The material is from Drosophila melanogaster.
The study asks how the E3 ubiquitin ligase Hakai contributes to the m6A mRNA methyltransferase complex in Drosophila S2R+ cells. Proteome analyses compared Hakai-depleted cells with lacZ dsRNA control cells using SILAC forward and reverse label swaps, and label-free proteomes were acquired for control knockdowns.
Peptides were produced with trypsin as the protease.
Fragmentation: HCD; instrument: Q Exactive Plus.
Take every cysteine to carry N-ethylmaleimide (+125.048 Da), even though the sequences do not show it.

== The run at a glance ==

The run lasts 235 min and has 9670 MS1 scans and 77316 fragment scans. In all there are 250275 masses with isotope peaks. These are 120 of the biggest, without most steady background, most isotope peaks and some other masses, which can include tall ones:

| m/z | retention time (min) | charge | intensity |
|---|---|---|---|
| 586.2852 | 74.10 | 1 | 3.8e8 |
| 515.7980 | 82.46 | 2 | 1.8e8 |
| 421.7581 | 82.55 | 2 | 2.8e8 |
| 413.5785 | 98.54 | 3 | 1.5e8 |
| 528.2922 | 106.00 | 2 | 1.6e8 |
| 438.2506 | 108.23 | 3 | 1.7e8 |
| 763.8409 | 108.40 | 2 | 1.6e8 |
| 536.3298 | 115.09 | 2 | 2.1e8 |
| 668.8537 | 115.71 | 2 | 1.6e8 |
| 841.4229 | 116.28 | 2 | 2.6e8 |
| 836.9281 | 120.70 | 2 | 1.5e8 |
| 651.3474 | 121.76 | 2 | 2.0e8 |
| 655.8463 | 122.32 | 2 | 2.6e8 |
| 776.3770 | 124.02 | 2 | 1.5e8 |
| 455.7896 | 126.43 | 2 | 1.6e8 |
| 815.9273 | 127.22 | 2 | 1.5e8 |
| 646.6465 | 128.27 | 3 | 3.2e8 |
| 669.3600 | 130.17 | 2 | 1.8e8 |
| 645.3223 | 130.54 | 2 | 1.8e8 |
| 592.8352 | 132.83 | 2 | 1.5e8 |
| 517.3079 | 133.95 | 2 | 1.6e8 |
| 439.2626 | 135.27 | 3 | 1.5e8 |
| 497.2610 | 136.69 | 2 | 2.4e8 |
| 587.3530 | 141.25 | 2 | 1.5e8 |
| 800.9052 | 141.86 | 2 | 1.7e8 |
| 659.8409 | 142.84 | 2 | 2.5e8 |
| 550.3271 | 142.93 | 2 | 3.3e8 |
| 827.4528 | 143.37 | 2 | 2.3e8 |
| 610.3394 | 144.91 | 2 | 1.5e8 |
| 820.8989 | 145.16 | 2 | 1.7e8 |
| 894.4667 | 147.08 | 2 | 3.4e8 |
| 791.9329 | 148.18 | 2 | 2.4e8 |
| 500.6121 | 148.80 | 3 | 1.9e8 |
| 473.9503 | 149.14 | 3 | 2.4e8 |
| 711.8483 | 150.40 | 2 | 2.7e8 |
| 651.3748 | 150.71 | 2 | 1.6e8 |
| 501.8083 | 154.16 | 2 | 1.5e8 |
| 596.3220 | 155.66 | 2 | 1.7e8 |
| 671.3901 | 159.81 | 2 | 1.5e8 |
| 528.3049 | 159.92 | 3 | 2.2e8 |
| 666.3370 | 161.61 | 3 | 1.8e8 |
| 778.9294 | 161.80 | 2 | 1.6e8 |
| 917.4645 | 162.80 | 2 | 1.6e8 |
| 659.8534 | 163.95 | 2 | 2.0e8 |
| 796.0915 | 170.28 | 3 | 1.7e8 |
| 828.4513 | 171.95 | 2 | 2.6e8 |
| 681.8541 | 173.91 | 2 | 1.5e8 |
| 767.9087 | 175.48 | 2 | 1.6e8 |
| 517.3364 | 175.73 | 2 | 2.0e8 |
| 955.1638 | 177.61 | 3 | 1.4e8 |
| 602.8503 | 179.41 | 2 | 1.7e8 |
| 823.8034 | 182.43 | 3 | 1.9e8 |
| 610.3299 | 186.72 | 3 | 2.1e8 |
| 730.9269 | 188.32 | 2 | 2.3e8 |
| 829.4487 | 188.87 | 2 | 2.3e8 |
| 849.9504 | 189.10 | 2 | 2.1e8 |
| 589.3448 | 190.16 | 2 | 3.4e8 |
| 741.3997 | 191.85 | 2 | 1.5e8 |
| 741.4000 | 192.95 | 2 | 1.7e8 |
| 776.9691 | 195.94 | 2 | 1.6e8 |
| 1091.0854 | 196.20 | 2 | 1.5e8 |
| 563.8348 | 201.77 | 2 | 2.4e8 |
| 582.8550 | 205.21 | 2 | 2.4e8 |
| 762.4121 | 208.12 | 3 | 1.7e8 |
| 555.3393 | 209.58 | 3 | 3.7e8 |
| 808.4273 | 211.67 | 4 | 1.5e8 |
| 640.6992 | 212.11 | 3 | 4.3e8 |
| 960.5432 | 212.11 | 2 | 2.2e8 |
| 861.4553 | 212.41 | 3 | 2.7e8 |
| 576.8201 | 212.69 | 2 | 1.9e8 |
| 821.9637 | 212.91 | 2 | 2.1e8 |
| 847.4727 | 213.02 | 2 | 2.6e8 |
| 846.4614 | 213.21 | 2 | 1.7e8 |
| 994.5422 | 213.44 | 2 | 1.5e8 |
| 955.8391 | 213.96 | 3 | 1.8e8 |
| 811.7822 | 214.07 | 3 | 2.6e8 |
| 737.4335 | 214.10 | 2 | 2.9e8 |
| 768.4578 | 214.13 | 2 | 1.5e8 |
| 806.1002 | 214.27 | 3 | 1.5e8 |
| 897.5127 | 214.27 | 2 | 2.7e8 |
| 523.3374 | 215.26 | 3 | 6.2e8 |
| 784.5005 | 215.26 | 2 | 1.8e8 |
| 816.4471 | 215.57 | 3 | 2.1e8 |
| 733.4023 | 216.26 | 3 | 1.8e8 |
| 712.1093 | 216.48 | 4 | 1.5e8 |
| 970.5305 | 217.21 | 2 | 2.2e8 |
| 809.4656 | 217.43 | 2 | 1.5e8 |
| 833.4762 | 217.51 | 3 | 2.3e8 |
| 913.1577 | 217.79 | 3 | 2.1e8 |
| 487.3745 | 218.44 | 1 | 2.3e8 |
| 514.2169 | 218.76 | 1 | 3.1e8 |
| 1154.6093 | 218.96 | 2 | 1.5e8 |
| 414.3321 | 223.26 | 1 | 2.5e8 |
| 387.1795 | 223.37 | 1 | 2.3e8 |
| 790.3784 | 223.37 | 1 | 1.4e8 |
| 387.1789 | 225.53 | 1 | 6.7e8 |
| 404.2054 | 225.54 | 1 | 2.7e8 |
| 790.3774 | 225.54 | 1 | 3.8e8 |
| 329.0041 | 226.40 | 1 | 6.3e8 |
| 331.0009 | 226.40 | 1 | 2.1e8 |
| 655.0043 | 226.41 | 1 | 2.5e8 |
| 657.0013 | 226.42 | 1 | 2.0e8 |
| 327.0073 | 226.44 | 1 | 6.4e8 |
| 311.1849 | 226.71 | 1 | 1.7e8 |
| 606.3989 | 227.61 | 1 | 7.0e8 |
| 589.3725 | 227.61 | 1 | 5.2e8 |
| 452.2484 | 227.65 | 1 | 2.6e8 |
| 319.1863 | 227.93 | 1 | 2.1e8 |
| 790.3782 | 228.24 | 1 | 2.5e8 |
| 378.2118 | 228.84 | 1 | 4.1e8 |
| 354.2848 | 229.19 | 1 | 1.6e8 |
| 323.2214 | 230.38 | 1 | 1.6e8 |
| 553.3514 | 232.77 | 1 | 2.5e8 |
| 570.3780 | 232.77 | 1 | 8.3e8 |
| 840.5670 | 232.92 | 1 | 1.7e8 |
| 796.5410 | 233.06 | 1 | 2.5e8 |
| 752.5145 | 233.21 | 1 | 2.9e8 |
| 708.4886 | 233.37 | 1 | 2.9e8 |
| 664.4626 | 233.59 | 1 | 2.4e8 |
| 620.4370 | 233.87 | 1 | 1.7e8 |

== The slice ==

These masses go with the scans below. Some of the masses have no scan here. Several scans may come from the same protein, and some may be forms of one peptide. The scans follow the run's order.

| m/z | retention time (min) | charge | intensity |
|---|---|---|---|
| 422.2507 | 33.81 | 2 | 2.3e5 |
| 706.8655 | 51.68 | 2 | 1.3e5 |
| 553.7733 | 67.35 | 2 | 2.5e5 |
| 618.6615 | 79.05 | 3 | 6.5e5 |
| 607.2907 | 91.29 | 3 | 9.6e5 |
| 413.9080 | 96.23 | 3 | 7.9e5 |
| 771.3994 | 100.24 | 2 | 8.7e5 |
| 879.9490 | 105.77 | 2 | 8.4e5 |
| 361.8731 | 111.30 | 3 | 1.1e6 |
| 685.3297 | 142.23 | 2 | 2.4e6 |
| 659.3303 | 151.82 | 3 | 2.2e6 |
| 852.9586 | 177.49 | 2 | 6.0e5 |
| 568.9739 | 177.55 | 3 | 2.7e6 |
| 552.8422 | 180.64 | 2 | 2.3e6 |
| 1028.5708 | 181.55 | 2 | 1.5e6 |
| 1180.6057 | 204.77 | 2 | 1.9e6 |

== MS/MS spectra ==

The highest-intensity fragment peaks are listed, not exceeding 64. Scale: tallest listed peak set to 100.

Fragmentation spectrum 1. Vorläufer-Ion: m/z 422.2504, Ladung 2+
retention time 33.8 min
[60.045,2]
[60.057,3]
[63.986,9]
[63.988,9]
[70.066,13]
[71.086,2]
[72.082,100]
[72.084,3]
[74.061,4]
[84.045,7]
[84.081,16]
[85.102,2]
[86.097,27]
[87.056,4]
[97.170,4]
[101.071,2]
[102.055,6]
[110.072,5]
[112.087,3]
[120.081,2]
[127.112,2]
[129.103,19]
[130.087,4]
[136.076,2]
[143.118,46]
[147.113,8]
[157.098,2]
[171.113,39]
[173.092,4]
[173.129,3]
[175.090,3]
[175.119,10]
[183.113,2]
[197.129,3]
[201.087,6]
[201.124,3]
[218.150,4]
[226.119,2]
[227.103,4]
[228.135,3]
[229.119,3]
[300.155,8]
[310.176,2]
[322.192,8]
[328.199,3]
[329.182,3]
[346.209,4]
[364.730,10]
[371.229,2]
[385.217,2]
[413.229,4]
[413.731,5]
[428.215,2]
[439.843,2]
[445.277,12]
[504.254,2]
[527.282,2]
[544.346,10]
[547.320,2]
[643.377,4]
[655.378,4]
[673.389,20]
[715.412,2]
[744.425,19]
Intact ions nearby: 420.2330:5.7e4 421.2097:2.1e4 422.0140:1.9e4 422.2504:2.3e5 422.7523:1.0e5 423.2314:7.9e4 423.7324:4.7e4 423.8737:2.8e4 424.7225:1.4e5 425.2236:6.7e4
Peak annotations: immonium V 72.08, immonium E-H2O 84.05, immonium K-NH3 84.08, immonium Q 101.07, immonium E 102.06, y1-H2O 129.10, y1-NH3 130.09, a2 143.12, y1 147.11, b2 171.11, int. AE-CO 173.09, int. AE 201.09, y2-NH3 201.12, y2 218.15, int. VQ 228.14, int. EV 229.12, b3 300.16, y3-H2O 328.20, y3-NH3 329.18, y3 346.21, y4 445.28, y5 544.35, y6-H2O 655.38, y6 673.39, y7 744.43
Top candidate: VAEVVQAK - 99%

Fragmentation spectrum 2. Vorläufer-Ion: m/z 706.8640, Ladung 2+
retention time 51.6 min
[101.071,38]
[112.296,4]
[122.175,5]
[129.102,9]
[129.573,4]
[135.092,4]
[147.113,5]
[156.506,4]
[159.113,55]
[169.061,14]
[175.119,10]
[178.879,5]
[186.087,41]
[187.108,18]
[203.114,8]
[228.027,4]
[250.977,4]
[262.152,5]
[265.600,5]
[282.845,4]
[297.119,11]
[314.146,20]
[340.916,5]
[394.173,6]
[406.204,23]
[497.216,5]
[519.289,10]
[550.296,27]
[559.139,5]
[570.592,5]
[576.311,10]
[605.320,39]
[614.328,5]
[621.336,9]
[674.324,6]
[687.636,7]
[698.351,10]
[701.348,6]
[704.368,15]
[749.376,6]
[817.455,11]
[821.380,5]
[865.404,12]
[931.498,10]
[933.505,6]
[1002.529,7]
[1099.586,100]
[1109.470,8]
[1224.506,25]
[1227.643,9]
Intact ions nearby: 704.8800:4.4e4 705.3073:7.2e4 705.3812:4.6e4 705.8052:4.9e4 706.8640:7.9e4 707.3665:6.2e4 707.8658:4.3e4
Peak annotations: immonium Q 101.07, b2-NH3 169.06, y1 175.12, b2 186.09, b3-NH3 297.12, b3 314.15, b4-NH3 394.17, y10 2+ 550.30, y5 576.31, y11-H2O 2+ 605.32, y11 2+ 614.33, prec-NH3 2+ 698.35, y6 704.37, y7 817.46, y8 931.50, y9 1002.53, y10 1099.59, y11 1227.64
Top candidate: GQQPANLQNSTVR - 99%

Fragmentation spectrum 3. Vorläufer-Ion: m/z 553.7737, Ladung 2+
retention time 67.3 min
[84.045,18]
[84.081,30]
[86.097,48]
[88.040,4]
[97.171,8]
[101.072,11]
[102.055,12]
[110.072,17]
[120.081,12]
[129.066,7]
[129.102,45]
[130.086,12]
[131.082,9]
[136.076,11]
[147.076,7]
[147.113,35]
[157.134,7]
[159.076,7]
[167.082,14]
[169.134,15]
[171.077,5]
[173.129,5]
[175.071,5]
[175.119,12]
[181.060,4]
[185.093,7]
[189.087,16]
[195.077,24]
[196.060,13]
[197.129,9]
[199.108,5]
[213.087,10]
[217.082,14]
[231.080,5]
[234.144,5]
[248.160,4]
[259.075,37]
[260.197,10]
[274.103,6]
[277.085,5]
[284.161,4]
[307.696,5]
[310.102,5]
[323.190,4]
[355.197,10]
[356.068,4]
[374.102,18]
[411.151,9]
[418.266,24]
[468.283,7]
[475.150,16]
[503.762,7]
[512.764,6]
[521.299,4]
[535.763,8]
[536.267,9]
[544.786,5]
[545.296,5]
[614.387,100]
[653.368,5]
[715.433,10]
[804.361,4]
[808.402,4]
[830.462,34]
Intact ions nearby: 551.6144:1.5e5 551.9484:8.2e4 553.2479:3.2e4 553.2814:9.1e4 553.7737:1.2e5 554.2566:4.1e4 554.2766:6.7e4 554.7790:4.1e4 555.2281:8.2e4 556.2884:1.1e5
Peak annotations: immonium E-H2O 84.05, immonium K-NH3 84.08, immonium L/I 86.10, immonium D 88.04, a1 102.06, y1-H2O 129.10, y1-NH3 130.09, int. SA-CO 131.08, y1 147.11, int. SA 159.08, int. PV-CO 169.13, int. DT-CO 189.09, int. PV 197.13, int. TP 199.11, b2-CH4SO 213.09, int. DT 217.08, b2-H2O 259.08, y2 260.20, b2 277.09, int. PVS 284.16, y6 2+ 307.70, int. PVSA 355.20, b3-H2O 374.10, y4 418.27, int. PVSAI 468.28, b4-H2O 475.15, y6 614.39, y7 715.43, y8 830.46
Top candidate: EM[Oxidation]DTPVSAIK - 99%

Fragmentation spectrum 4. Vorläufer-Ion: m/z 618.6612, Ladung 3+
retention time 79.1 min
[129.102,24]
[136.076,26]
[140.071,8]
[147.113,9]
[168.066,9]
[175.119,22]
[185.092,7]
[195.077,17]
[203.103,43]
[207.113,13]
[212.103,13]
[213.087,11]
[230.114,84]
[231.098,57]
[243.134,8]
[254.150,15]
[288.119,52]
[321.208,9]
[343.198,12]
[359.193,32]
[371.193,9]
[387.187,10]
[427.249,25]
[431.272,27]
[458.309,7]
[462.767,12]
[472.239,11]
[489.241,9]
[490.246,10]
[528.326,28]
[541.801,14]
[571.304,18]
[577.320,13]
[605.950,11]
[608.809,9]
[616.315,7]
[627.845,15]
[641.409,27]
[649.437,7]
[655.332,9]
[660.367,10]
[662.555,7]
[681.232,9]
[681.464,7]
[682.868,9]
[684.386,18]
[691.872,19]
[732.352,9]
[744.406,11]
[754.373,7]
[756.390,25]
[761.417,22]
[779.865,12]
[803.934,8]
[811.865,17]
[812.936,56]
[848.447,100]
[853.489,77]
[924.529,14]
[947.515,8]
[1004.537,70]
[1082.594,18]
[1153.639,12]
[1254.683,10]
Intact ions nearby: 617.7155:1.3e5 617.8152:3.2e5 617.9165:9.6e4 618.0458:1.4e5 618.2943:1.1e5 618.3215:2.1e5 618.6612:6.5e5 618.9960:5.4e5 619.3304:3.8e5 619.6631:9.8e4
Peak annotations: y1 175.12, b2-H2O 212.10, b2-NH3 213.09, b2 230.11, int. LE 243.13, y5 2+ 321.21, b3 343.20, int. QLE 371.19, y7 2+ 427.25, y3 431.27, y8 2+ 462.77, b4 472.24, y4 528.33, y10 2+ 541.80, y11 2+ 577.32, y12 2+ 627.85, y5 641.41, y13-H2O 2+ 682.87, y13 2+ 691.87, b7-H2O 754.37, y14 2+ 756.39, y15-H2O 2+ 803.93, y15 2+ 812.94, y7 853.49, y8 924.53, y10 1082.59, y11 1153.64, y12 1254.68
Top candidate: TQLEQTAGTAPDLPQKR - 99%

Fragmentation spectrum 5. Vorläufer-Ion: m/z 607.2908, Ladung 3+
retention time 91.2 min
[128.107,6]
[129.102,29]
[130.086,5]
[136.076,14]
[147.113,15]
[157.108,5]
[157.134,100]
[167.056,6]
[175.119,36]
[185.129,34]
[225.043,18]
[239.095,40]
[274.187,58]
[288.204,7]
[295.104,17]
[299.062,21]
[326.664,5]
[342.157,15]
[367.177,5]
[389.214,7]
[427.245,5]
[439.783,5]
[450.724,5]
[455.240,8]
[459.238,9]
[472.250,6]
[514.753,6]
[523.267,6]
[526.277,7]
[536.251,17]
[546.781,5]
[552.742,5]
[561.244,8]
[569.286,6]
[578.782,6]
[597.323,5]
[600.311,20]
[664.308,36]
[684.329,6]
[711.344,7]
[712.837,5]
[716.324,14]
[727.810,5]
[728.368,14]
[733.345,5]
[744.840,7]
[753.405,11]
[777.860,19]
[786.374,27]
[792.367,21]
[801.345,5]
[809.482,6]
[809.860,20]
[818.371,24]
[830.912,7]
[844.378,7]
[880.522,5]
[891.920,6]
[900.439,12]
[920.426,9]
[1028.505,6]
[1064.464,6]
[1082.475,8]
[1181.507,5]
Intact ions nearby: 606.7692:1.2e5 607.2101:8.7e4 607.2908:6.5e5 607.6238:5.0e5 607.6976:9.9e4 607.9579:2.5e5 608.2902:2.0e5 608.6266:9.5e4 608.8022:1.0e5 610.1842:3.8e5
Peak annotations: y1-H2O 157.11, a2 157.13, y1 175.12, b2 185.13, y2 274.19, int. FGH 342.16, b4 389.21, b8 2+ 450.72, int. LFGH 455.24, y4-CH4SO 472.25, b9 2+ 514.75, b5 526.28, y4 536.25, b10 2+ 578.78, y5-CH4SO 600.31, y5 664.31, y12-CH4SO 2+ 712.84, b12 2+ 716.32, y6-CH4SO 728.37, y12 2+ 744.84, b7 753.41, y13-CH4SO 2+ 786.37, y6 792.37, y13-NH3 2+ 809.86, y13 2+ 818.37, b8 900.44, y7 920.43, b9 1028.51, y9 1181.51
Top candidate: ALFGHLNM[Oxidation]QQQM[Oxidation]DVR - 99%

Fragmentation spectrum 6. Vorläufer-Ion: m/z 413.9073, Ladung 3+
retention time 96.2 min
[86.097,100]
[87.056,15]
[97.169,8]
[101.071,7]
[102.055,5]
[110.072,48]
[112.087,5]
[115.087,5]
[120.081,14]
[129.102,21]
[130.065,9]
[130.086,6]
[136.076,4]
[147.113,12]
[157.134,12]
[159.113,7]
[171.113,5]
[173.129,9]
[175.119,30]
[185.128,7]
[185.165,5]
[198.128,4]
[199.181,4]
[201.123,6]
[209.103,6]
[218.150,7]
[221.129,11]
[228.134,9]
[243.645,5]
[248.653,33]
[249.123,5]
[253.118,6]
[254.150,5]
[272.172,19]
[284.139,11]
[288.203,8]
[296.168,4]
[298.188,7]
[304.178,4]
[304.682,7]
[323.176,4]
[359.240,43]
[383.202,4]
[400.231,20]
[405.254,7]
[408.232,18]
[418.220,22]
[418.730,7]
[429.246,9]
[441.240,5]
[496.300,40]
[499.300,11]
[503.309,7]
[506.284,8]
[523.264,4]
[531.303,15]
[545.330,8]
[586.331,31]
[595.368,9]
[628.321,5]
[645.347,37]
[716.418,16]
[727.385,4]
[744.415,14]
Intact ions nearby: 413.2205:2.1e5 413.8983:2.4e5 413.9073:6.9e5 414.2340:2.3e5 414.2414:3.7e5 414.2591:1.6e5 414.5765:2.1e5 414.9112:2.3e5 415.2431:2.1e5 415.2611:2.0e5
Peak annotations: immonium L/I 86.10, immonium N 87.06, immonium H 110.07, immonium R-NH3 112.09, immonium F 120.08, int. AL-CO 157.13, y1 175.12, int. AL 185.13, int. HA 209.10, int. NL 228.13, y4 2+ 248.65, y2 288.20, y5 2+ 298.19, b2 304.18, b5 2+ 323.18, y3 359.24, prec-NH3 3+ 408.23, b3 418.22, b7 2+ 441.24, y4 496.30, a4 503.31, b4 531.30, y5 595.37, b5-NH3 628.32, b5 645.35, a6 716.42, b6-NH3 727.39, b6 744.42
Top candidate: RFNLNVHALR - 99%

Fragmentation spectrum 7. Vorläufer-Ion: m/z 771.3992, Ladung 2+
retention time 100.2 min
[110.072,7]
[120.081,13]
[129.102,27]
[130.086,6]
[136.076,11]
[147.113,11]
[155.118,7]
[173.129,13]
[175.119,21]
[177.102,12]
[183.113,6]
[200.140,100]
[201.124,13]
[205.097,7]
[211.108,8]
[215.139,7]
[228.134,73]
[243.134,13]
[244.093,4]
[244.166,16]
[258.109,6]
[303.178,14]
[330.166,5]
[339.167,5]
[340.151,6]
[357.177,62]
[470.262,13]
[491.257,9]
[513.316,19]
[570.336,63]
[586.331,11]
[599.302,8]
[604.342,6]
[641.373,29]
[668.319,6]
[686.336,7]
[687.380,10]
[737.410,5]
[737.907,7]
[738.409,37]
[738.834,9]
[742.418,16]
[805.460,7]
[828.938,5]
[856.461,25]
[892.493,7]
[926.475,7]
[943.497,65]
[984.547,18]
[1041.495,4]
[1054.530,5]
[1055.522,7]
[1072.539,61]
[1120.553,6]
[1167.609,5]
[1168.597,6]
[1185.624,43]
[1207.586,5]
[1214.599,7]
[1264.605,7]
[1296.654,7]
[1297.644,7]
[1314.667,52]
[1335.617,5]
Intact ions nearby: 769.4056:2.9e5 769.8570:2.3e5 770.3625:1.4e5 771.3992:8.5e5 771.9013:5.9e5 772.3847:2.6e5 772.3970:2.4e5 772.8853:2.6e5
Peak annotations: y1 175.12, a2 200.14, b2-NH3 211.11, int. IE-CO 215.14, b2 228.13, int. IE 243.13, y2 303.18, b3-H2O 339.17, b3-NH3 340.15, b3 357.18, b4 470.26, y4 513.32, y5 570.34, b5 599.30, y6 641.37, b6-H2O 668.32, b6 686.34, y7 742.42, y8 856.46, y9-NH3 926.48, y9 943.50, y10-H2O 1054.53, y10-NH3 1055.52, y10 1072.54, y11-H2O 1167.61, y11-NH3 1168.60, y11 1185.62, y12-H2O 1296.65, y12-NH3 1297.64, y12 1314.67
Top candidate: NIELESNTAGPIQR - 99%
Likely also present: SIEDDPSITPGSVAR (2+, m/z 772.38): b2 201.12, b3 330.17, y6 586.33, y7 687.38, y10 984.55, y12 1214.60

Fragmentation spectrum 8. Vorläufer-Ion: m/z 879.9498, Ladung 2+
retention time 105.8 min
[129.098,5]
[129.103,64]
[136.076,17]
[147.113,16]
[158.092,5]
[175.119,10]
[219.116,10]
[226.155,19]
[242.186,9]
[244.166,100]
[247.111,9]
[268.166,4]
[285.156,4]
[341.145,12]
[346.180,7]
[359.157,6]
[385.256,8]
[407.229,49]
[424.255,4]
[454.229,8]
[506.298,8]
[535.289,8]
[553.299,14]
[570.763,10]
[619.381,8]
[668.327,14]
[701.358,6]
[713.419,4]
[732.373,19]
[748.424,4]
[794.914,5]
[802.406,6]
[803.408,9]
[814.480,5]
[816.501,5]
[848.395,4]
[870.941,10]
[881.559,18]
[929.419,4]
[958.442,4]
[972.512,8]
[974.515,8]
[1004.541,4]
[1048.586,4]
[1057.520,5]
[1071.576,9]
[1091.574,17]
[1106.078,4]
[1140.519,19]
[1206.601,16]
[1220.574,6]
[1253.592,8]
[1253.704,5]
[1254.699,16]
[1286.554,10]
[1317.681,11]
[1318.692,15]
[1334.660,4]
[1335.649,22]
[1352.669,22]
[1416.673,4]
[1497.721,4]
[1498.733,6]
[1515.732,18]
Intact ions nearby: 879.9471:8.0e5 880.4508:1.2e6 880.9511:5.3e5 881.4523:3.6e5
Peak annotations: y1-H2O 129.10, immonium Y 136.08, y1 147.11, y2-H2O 226.16, int. IK 242.19, y2 244.17, a3 268.17, y3 407.23, b4 424.26, y4 506.30, b5-H2O 535.29, b5 553.30, b10 2+ 570.76, y5 619.38, b6 668.33, y12 2+ 732.37, y6 748.42, prec-H2O 2+ 870.94, y8 1004.54, y9 1091.57, b10 1140.52, y10 1206.60, b11 1253.59, b12-H2O 1334.66, y11 1335.65, b12 1352.67, b13-H2O 1497.72, b13-H2O 13C 1498.73, b13 1515.73
Top candidate: [Gln->pyro-Glu]-QAIKEDSQQEIVYPK - 99%

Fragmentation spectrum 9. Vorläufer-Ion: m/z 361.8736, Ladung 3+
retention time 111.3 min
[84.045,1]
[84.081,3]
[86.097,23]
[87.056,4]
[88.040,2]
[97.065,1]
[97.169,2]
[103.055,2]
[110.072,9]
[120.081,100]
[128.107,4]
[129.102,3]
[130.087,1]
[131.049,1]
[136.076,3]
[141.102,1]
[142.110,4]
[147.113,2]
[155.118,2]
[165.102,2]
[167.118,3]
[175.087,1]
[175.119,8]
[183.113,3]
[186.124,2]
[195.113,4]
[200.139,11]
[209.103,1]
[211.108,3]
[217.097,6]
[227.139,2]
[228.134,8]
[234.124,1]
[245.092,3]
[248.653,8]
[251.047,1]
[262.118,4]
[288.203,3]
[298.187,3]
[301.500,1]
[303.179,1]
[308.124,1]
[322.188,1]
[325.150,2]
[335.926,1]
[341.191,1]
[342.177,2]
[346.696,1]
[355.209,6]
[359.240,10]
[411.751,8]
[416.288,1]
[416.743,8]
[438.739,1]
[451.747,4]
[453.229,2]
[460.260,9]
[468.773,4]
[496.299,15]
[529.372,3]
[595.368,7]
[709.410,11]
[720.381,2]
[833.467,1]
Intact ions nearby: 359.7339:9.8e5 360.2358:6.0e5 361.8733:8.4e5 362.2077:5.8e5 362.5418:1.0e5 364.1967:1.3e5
Against scan 6, this peptide measures about 156.10 Da lighter. The peaks in common include scan 6's y1, y2, y3, y4, y4 2+, y5 and y5 2+. Shifted by that mass: that scan's b3 to 262.12 (b2 here).
Peak annotations: immonium L/I 86.10, immonium N 87.06, immonium H 110.07, immonium F 120.08, y1 175.12, int. NL-CO 200.14, int. HA 209.10, int. NL 228.13, a2 234.12, b2-NH3 245.09, y4 2+ 248.65, b2 262.12, y2 288.20, y5 2+ 298.19, int. HAL 322.19, int. NLN 342.18, y6-NH3 2+ 346.70, y6 2+ 355.21, y3 359.24, y7 2+ 411.75, y8-NH3 2+ 460.26, y8 2+ 468.77, y4 496.30, y5 595.37, y6 709.41
Top candidate: FNLNVHALR - 99%

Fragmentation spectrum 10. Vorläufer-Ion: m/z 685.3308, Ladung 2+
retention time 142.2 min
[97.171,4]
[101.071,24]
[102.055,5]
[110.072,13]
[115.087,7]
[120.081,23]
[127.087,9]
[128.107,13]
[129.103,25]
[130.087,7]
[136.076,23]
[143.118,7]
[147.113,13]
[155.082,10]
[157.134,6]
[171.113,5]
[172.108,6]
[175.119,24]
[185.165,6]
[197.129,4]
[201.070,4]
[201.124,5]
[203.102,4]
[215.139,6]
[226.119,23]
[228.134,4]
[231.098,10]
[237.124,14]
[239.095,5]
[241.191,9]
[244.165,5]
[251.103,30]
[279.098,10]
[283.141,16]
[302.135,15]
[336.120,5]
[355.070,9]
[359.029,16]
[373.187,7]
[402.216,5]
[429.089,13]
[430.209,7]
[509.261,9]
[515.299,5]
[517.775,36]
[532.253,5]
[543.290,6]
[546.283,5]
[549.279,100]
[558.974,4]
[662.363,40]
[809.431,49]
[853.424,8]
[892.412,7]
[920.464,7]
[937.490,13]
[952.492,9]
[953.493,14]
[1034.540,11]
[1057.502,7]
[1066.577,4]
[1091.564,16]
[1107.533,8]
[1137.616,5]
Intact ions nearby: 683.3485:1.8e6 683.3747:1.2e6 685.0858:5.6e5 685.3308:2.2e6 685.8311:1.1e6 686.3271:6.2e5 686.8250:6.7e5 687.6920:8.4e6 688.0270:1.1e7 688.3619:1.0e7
Peak annotations: immonium Q 101.07, immonium F 120.08, int. GP-CO 127.09, immonium Y 136.08, int. GP 155.08, y1 175.12, int. PQ 226.12, a2 251.10, b2 279.10, int. GPQ 283.14, b3 336.12, int. PQF 373.19, int. GPQF 430.21, y8-NH3 2+ 509.26, y8 2+ 517.78, y4-NH3 532.25, y9 2+ 546.28, y4 549.28, y5 662.36, y6 809.43, y7-NH3 920.46, y7 937.49, y8 1034.54, y9 1091.56
Top candidate: DYGPQFLPNYR - 99%

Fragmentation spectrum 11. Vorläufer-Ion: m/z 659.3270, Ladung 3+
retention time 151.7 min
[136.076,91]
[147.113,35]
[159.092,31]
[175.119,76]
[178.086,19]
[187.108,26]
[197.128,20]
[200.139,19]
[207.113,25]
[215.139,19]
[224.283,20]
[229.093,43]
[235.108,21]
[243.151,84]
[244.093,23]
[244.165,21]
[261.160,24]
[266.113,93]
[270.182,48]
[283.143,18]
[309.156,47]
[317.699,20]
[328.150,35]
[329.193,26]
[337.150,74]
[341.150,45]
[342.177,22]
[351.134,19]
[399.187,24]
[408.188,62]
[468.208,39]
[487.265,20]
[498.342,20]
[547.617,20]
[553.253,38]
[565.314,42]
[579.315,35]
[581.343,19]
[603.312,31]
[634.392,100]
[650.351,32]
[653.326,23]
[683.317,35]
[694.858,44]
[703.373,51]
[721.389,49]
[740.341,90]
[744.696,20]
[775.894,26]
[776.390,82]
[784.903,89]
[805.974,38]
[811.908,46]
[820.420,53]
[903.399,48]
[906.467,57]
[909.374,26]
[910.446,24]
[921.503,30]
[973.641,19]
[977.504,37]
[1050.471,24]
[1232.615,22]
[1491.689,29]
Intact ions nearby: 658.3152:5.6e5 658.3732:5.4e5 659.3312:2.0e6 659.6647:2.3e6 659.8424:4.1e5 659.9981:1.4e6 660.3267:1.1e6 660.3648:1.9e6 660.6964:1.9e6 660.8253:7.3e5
Peak annotations: immonium Y 136.08, y1 175.12, int. AY-CO 207.11, int. AY 235.11, y4 2+ 243.15, b3 266.11, a4 309.16, y3 329.19, b4 337.15, b5 408.19, y8 2+ 487.27, y9 2+ 565.31, y15 3+ 603.31, prec-H2O 3+ 653.33, y11-NH3 2+ 694.86, y11 2+ 703.37, y12-H2O 2+ 775.89, y12-NH3 2+ 776.39, y12 2+ 784.90, y13-NH3 2+ 811.91, y13 2+ 820.42, b13 1491.69
Top candidate: [Gln->pyro-Glu]-QGPAAYFERPLYDRPGR - 90%
Likely also present: GVLFYGPPGCGK (2+, m/z 660.33): y1 147.11, b3 270.18, y6 683.32, y7 740.34, y8 903.40, y9 1050.47

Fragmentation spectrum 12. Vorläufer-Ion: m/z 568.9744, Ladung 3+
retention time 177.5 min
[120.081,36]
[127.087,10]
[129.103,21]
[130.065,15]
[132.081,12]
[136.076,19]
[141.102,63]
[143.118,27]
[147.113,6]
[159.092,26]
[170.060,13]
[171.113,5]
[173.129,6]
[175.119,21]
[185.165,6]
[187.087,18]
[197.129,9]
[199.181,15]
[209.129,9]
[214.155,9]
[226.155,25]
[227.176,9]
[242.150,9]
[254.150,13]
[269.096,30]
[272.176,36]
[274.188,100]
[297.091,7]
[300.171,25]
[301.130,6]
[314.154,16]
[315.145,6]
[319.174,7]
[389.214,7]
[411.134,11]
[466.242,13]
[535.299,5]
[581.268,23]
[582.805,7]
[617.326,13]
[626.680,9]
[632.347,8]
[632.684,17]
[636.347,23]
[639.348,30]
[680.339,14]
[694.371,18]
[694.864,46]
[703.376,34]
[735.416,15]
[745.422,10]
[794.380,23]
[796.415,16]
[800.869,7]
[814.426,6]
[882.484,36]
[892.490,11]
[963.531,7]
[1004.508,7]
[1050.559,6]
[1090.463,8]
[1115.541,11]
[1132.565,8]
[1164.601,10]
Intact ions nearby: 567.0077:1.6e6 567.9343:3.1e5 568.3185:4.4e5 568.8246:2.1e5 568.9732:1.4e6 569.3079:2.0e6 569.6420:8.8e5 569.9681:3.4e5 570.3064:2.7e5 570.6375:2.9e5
Peak annotations: immonium F 120.08, immonium W 159.09, y1 175.12, int. QL-CO 214.16, int. QL 242.15, a2 272.18, y2 274.19, b2 300.17, int. WQ 315.15, y3 389.21, y10 2+ 582.81, y5 617.33, y11 2+ 639.35, y12-H2O 2+ 694.37, y12-NH3 2+ 694.86, y12 2+ 703.38, y6 745.42, y13 2+ 796.42, y7 892.49, y8 963.53, y9 1050.56, y10 1164.60
Top candidate: LWQLNSAFKLDDVR - 99%

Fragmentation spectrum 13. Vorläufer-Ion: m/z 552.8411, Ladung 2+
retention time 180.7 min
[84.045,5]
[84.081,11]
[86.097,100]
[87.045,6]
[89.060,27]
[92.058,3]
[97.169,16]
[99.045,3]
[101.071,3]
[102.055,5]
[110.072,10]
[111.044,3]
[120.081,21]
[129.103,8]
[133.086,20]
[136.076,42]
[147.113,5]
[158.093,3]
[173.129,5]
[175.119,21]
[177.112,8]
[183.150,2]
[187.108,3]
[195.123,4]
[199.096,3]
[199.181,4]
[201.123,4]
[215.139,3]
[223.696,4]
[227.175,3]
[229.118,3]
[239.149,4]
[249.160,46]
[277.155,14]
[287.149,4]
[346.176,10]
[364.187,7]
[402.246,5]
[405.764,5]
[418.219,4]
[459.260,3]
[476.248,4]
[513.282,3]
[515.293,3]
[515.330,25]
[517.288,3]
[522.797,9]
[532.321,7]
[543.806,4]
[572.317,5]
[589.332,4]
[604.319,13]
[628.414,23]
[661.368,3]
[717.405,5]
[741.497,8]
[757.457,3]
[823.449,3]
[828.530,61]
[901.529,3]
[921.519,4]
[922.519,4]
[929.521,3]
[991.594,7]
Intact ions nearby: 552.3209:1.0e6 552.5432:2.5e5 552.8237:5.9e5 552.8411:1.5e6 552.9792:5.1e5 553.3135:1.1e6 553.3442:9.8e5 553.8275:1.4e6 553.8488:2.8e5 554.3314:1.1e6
Peak annotations: immonium L/I 86.10, immonium Y 136.08, y1-NH3 158.09, int. SL-CO 173.13, y1 175.12, int. LI-CO 199.18, int. SL 201.12, int. LI 227.18, a2 249.16, b2 277.16, b3-H2O 346.18, b3 364.19, y3 402.25, y7-H2O 2+ 405.76, b4-H2O 459.26, y4 515.33, y5 628.41, y6 741.50, y7 828.53, y8 991.59
Top candidate: LYSLILNLR - 99%

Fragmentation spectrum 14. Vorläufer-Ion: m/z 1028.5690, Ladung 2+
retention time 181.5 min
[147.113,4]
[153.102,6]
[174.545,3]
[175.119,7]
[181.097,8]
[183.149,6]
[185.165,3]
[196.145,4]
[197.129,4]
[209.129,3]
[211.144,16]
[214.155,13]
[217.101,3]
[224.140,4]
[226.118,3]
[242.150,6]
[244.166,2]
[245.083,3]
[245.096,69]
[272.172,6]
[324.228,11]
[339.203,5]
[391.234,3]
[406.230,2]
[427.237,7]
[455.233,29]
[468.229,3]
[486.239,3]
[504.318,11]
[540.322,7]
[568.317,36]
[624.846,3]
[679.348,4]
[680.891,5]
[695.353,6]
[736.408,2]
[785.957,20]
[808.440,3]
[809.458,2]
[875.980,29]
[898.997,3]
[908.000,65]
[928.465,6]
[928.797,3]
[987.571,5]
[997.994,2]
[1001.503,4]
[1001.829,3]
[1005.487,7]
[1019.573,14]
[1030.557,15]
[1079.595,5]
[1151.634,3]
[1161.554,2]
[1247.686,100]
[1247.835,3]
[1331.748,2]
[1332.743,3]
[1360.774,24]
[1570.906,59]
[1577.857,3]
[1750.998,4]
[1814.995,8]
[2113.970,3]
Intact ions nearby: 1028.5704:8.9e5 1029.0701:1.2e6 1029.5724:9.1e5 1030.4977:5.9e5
Peak annotations: y1 147.11, int. IP-CO 183.15, int. IP 211.14, a2 214.16, int. PM[Oxidation]-CO 217.10, b2-H2O 224.14, int. PAG 226.12, b2 242.15, int. PM[Oxidation] 245.10, int. PIL 324.23, b3 339.20, y4 406.23, int. IPM[Oxidation]P 455.23, b4-H2O 468.23, b4 486.24, int. PM[Oxidation]PIL 568.32, b6-NH3 679.35, y14 2+ 680.89, y7 695.35, y16 2+ 785.96, y8 808.44, b7 809.46, y18-H2O 2+ 899.00, y18 2+ 908.00, prec-H2O 2+ 1019.57, y11 1079.60, y13 1247.69, y14 1360.77, y16 1570.91, y18-CH4SO 1751.00, y18 1815.00
Top candidate: QIPM[Oxidation]PILPAGITISTTSTAK - 99%

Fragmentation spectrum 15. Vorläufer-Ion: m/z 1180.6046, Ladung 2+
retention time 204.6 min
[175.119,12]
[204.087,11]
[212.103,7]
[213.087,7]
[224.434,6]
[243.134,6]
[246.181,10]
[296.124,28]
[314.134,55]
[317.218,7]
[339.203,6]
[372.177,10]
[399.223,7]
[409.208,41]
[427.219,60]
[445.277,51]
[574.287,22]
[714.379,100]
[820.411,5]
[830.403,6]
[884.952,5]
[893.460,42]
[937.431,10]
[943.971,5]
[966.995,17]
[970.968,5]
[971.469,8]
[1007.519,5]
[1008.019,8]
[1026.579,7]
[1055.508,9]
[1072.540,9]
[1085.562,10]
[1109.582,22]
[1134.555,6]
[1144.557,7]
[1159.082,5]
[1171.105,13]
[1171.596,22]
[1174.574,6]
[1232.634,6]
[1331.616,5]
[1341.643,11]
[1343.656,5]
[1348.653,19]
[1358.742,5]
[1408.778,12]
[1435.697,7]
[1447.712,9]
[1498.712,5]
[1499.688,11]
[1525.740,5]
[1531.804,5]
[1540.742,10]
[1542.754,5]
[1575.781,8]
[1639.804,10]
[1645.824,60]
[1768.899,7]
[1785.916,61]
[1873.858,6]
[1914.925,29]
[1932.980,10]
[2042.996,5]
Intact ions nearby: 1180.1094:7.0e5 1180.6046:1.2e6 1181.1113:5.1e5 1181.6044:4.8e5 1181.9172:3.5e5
Peak annotations: nothing assigned
Top candidate: unknown

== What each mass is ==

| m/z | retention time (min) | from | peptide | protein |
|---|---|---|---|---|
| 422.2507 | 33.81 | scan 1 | VAEVVQAK | l(3)mbt |
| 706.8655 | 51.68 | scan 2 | GQQPANLQNSTVR | l(3)mbt |
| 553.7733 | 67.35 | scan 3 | EM[Oxidation]DTPVSAIK | l(3)mbt |
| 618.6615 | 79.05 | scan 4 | TQLEQTAGTAPDLPQKR | l(3)mbt |
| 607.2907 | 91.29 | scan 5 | ALFGHLNM[Oxidation]QQQM[Oxidation]DVR | l(3)mbt |
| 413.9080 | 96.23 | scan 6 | RFNLNVHALR | l(3)mbt |
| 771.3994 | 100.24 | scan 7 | NIELESNTAGPIQR | l(3)mbt |
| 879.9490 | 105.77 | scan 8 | [Gln->pyro-Glu]-QAIKEDSQQEIVYPK | l(3)mbt |
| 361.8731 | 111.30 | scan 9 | FNLNVHALR | l(3)mbt |
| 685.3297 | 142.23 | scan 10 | DYGPQFLPNYR | l(3)mbt |
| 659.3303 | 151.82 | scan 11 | [Gln->pyro-Glu]-QGPAAYFERPLYDRPGR | l(3)mbt |
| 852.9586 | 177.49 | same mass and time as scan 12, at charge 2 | LWQLNSAFKLDDVR | l(3)mbt |
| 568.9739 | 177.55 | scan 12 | LWQLNSAFKLDDVR | l(3)mbt |
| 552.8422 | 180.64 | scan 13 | LYSLILNLR | l(3)mbt |
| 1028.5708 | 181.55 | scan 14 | QIPM[Oxidation]PILPAGITISTTSTAK | l(3)mbt |
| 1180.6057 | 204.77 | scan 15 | not assigned | - |

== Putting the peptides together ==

- Scans 1, 2, 3, 4, 5, 6, 7, 8, 9, 10, 11, 12, 13 and 14: 14 peptides of LD05287p (l(3)mbt, Q9VB52). These scans cover residues 509-528, 670-682, 701-717, 774-790, 943-957, 1155-1164, 1209-1231, 1272-1296, 1356-1364 and 1375-1398 of its 1477 residues.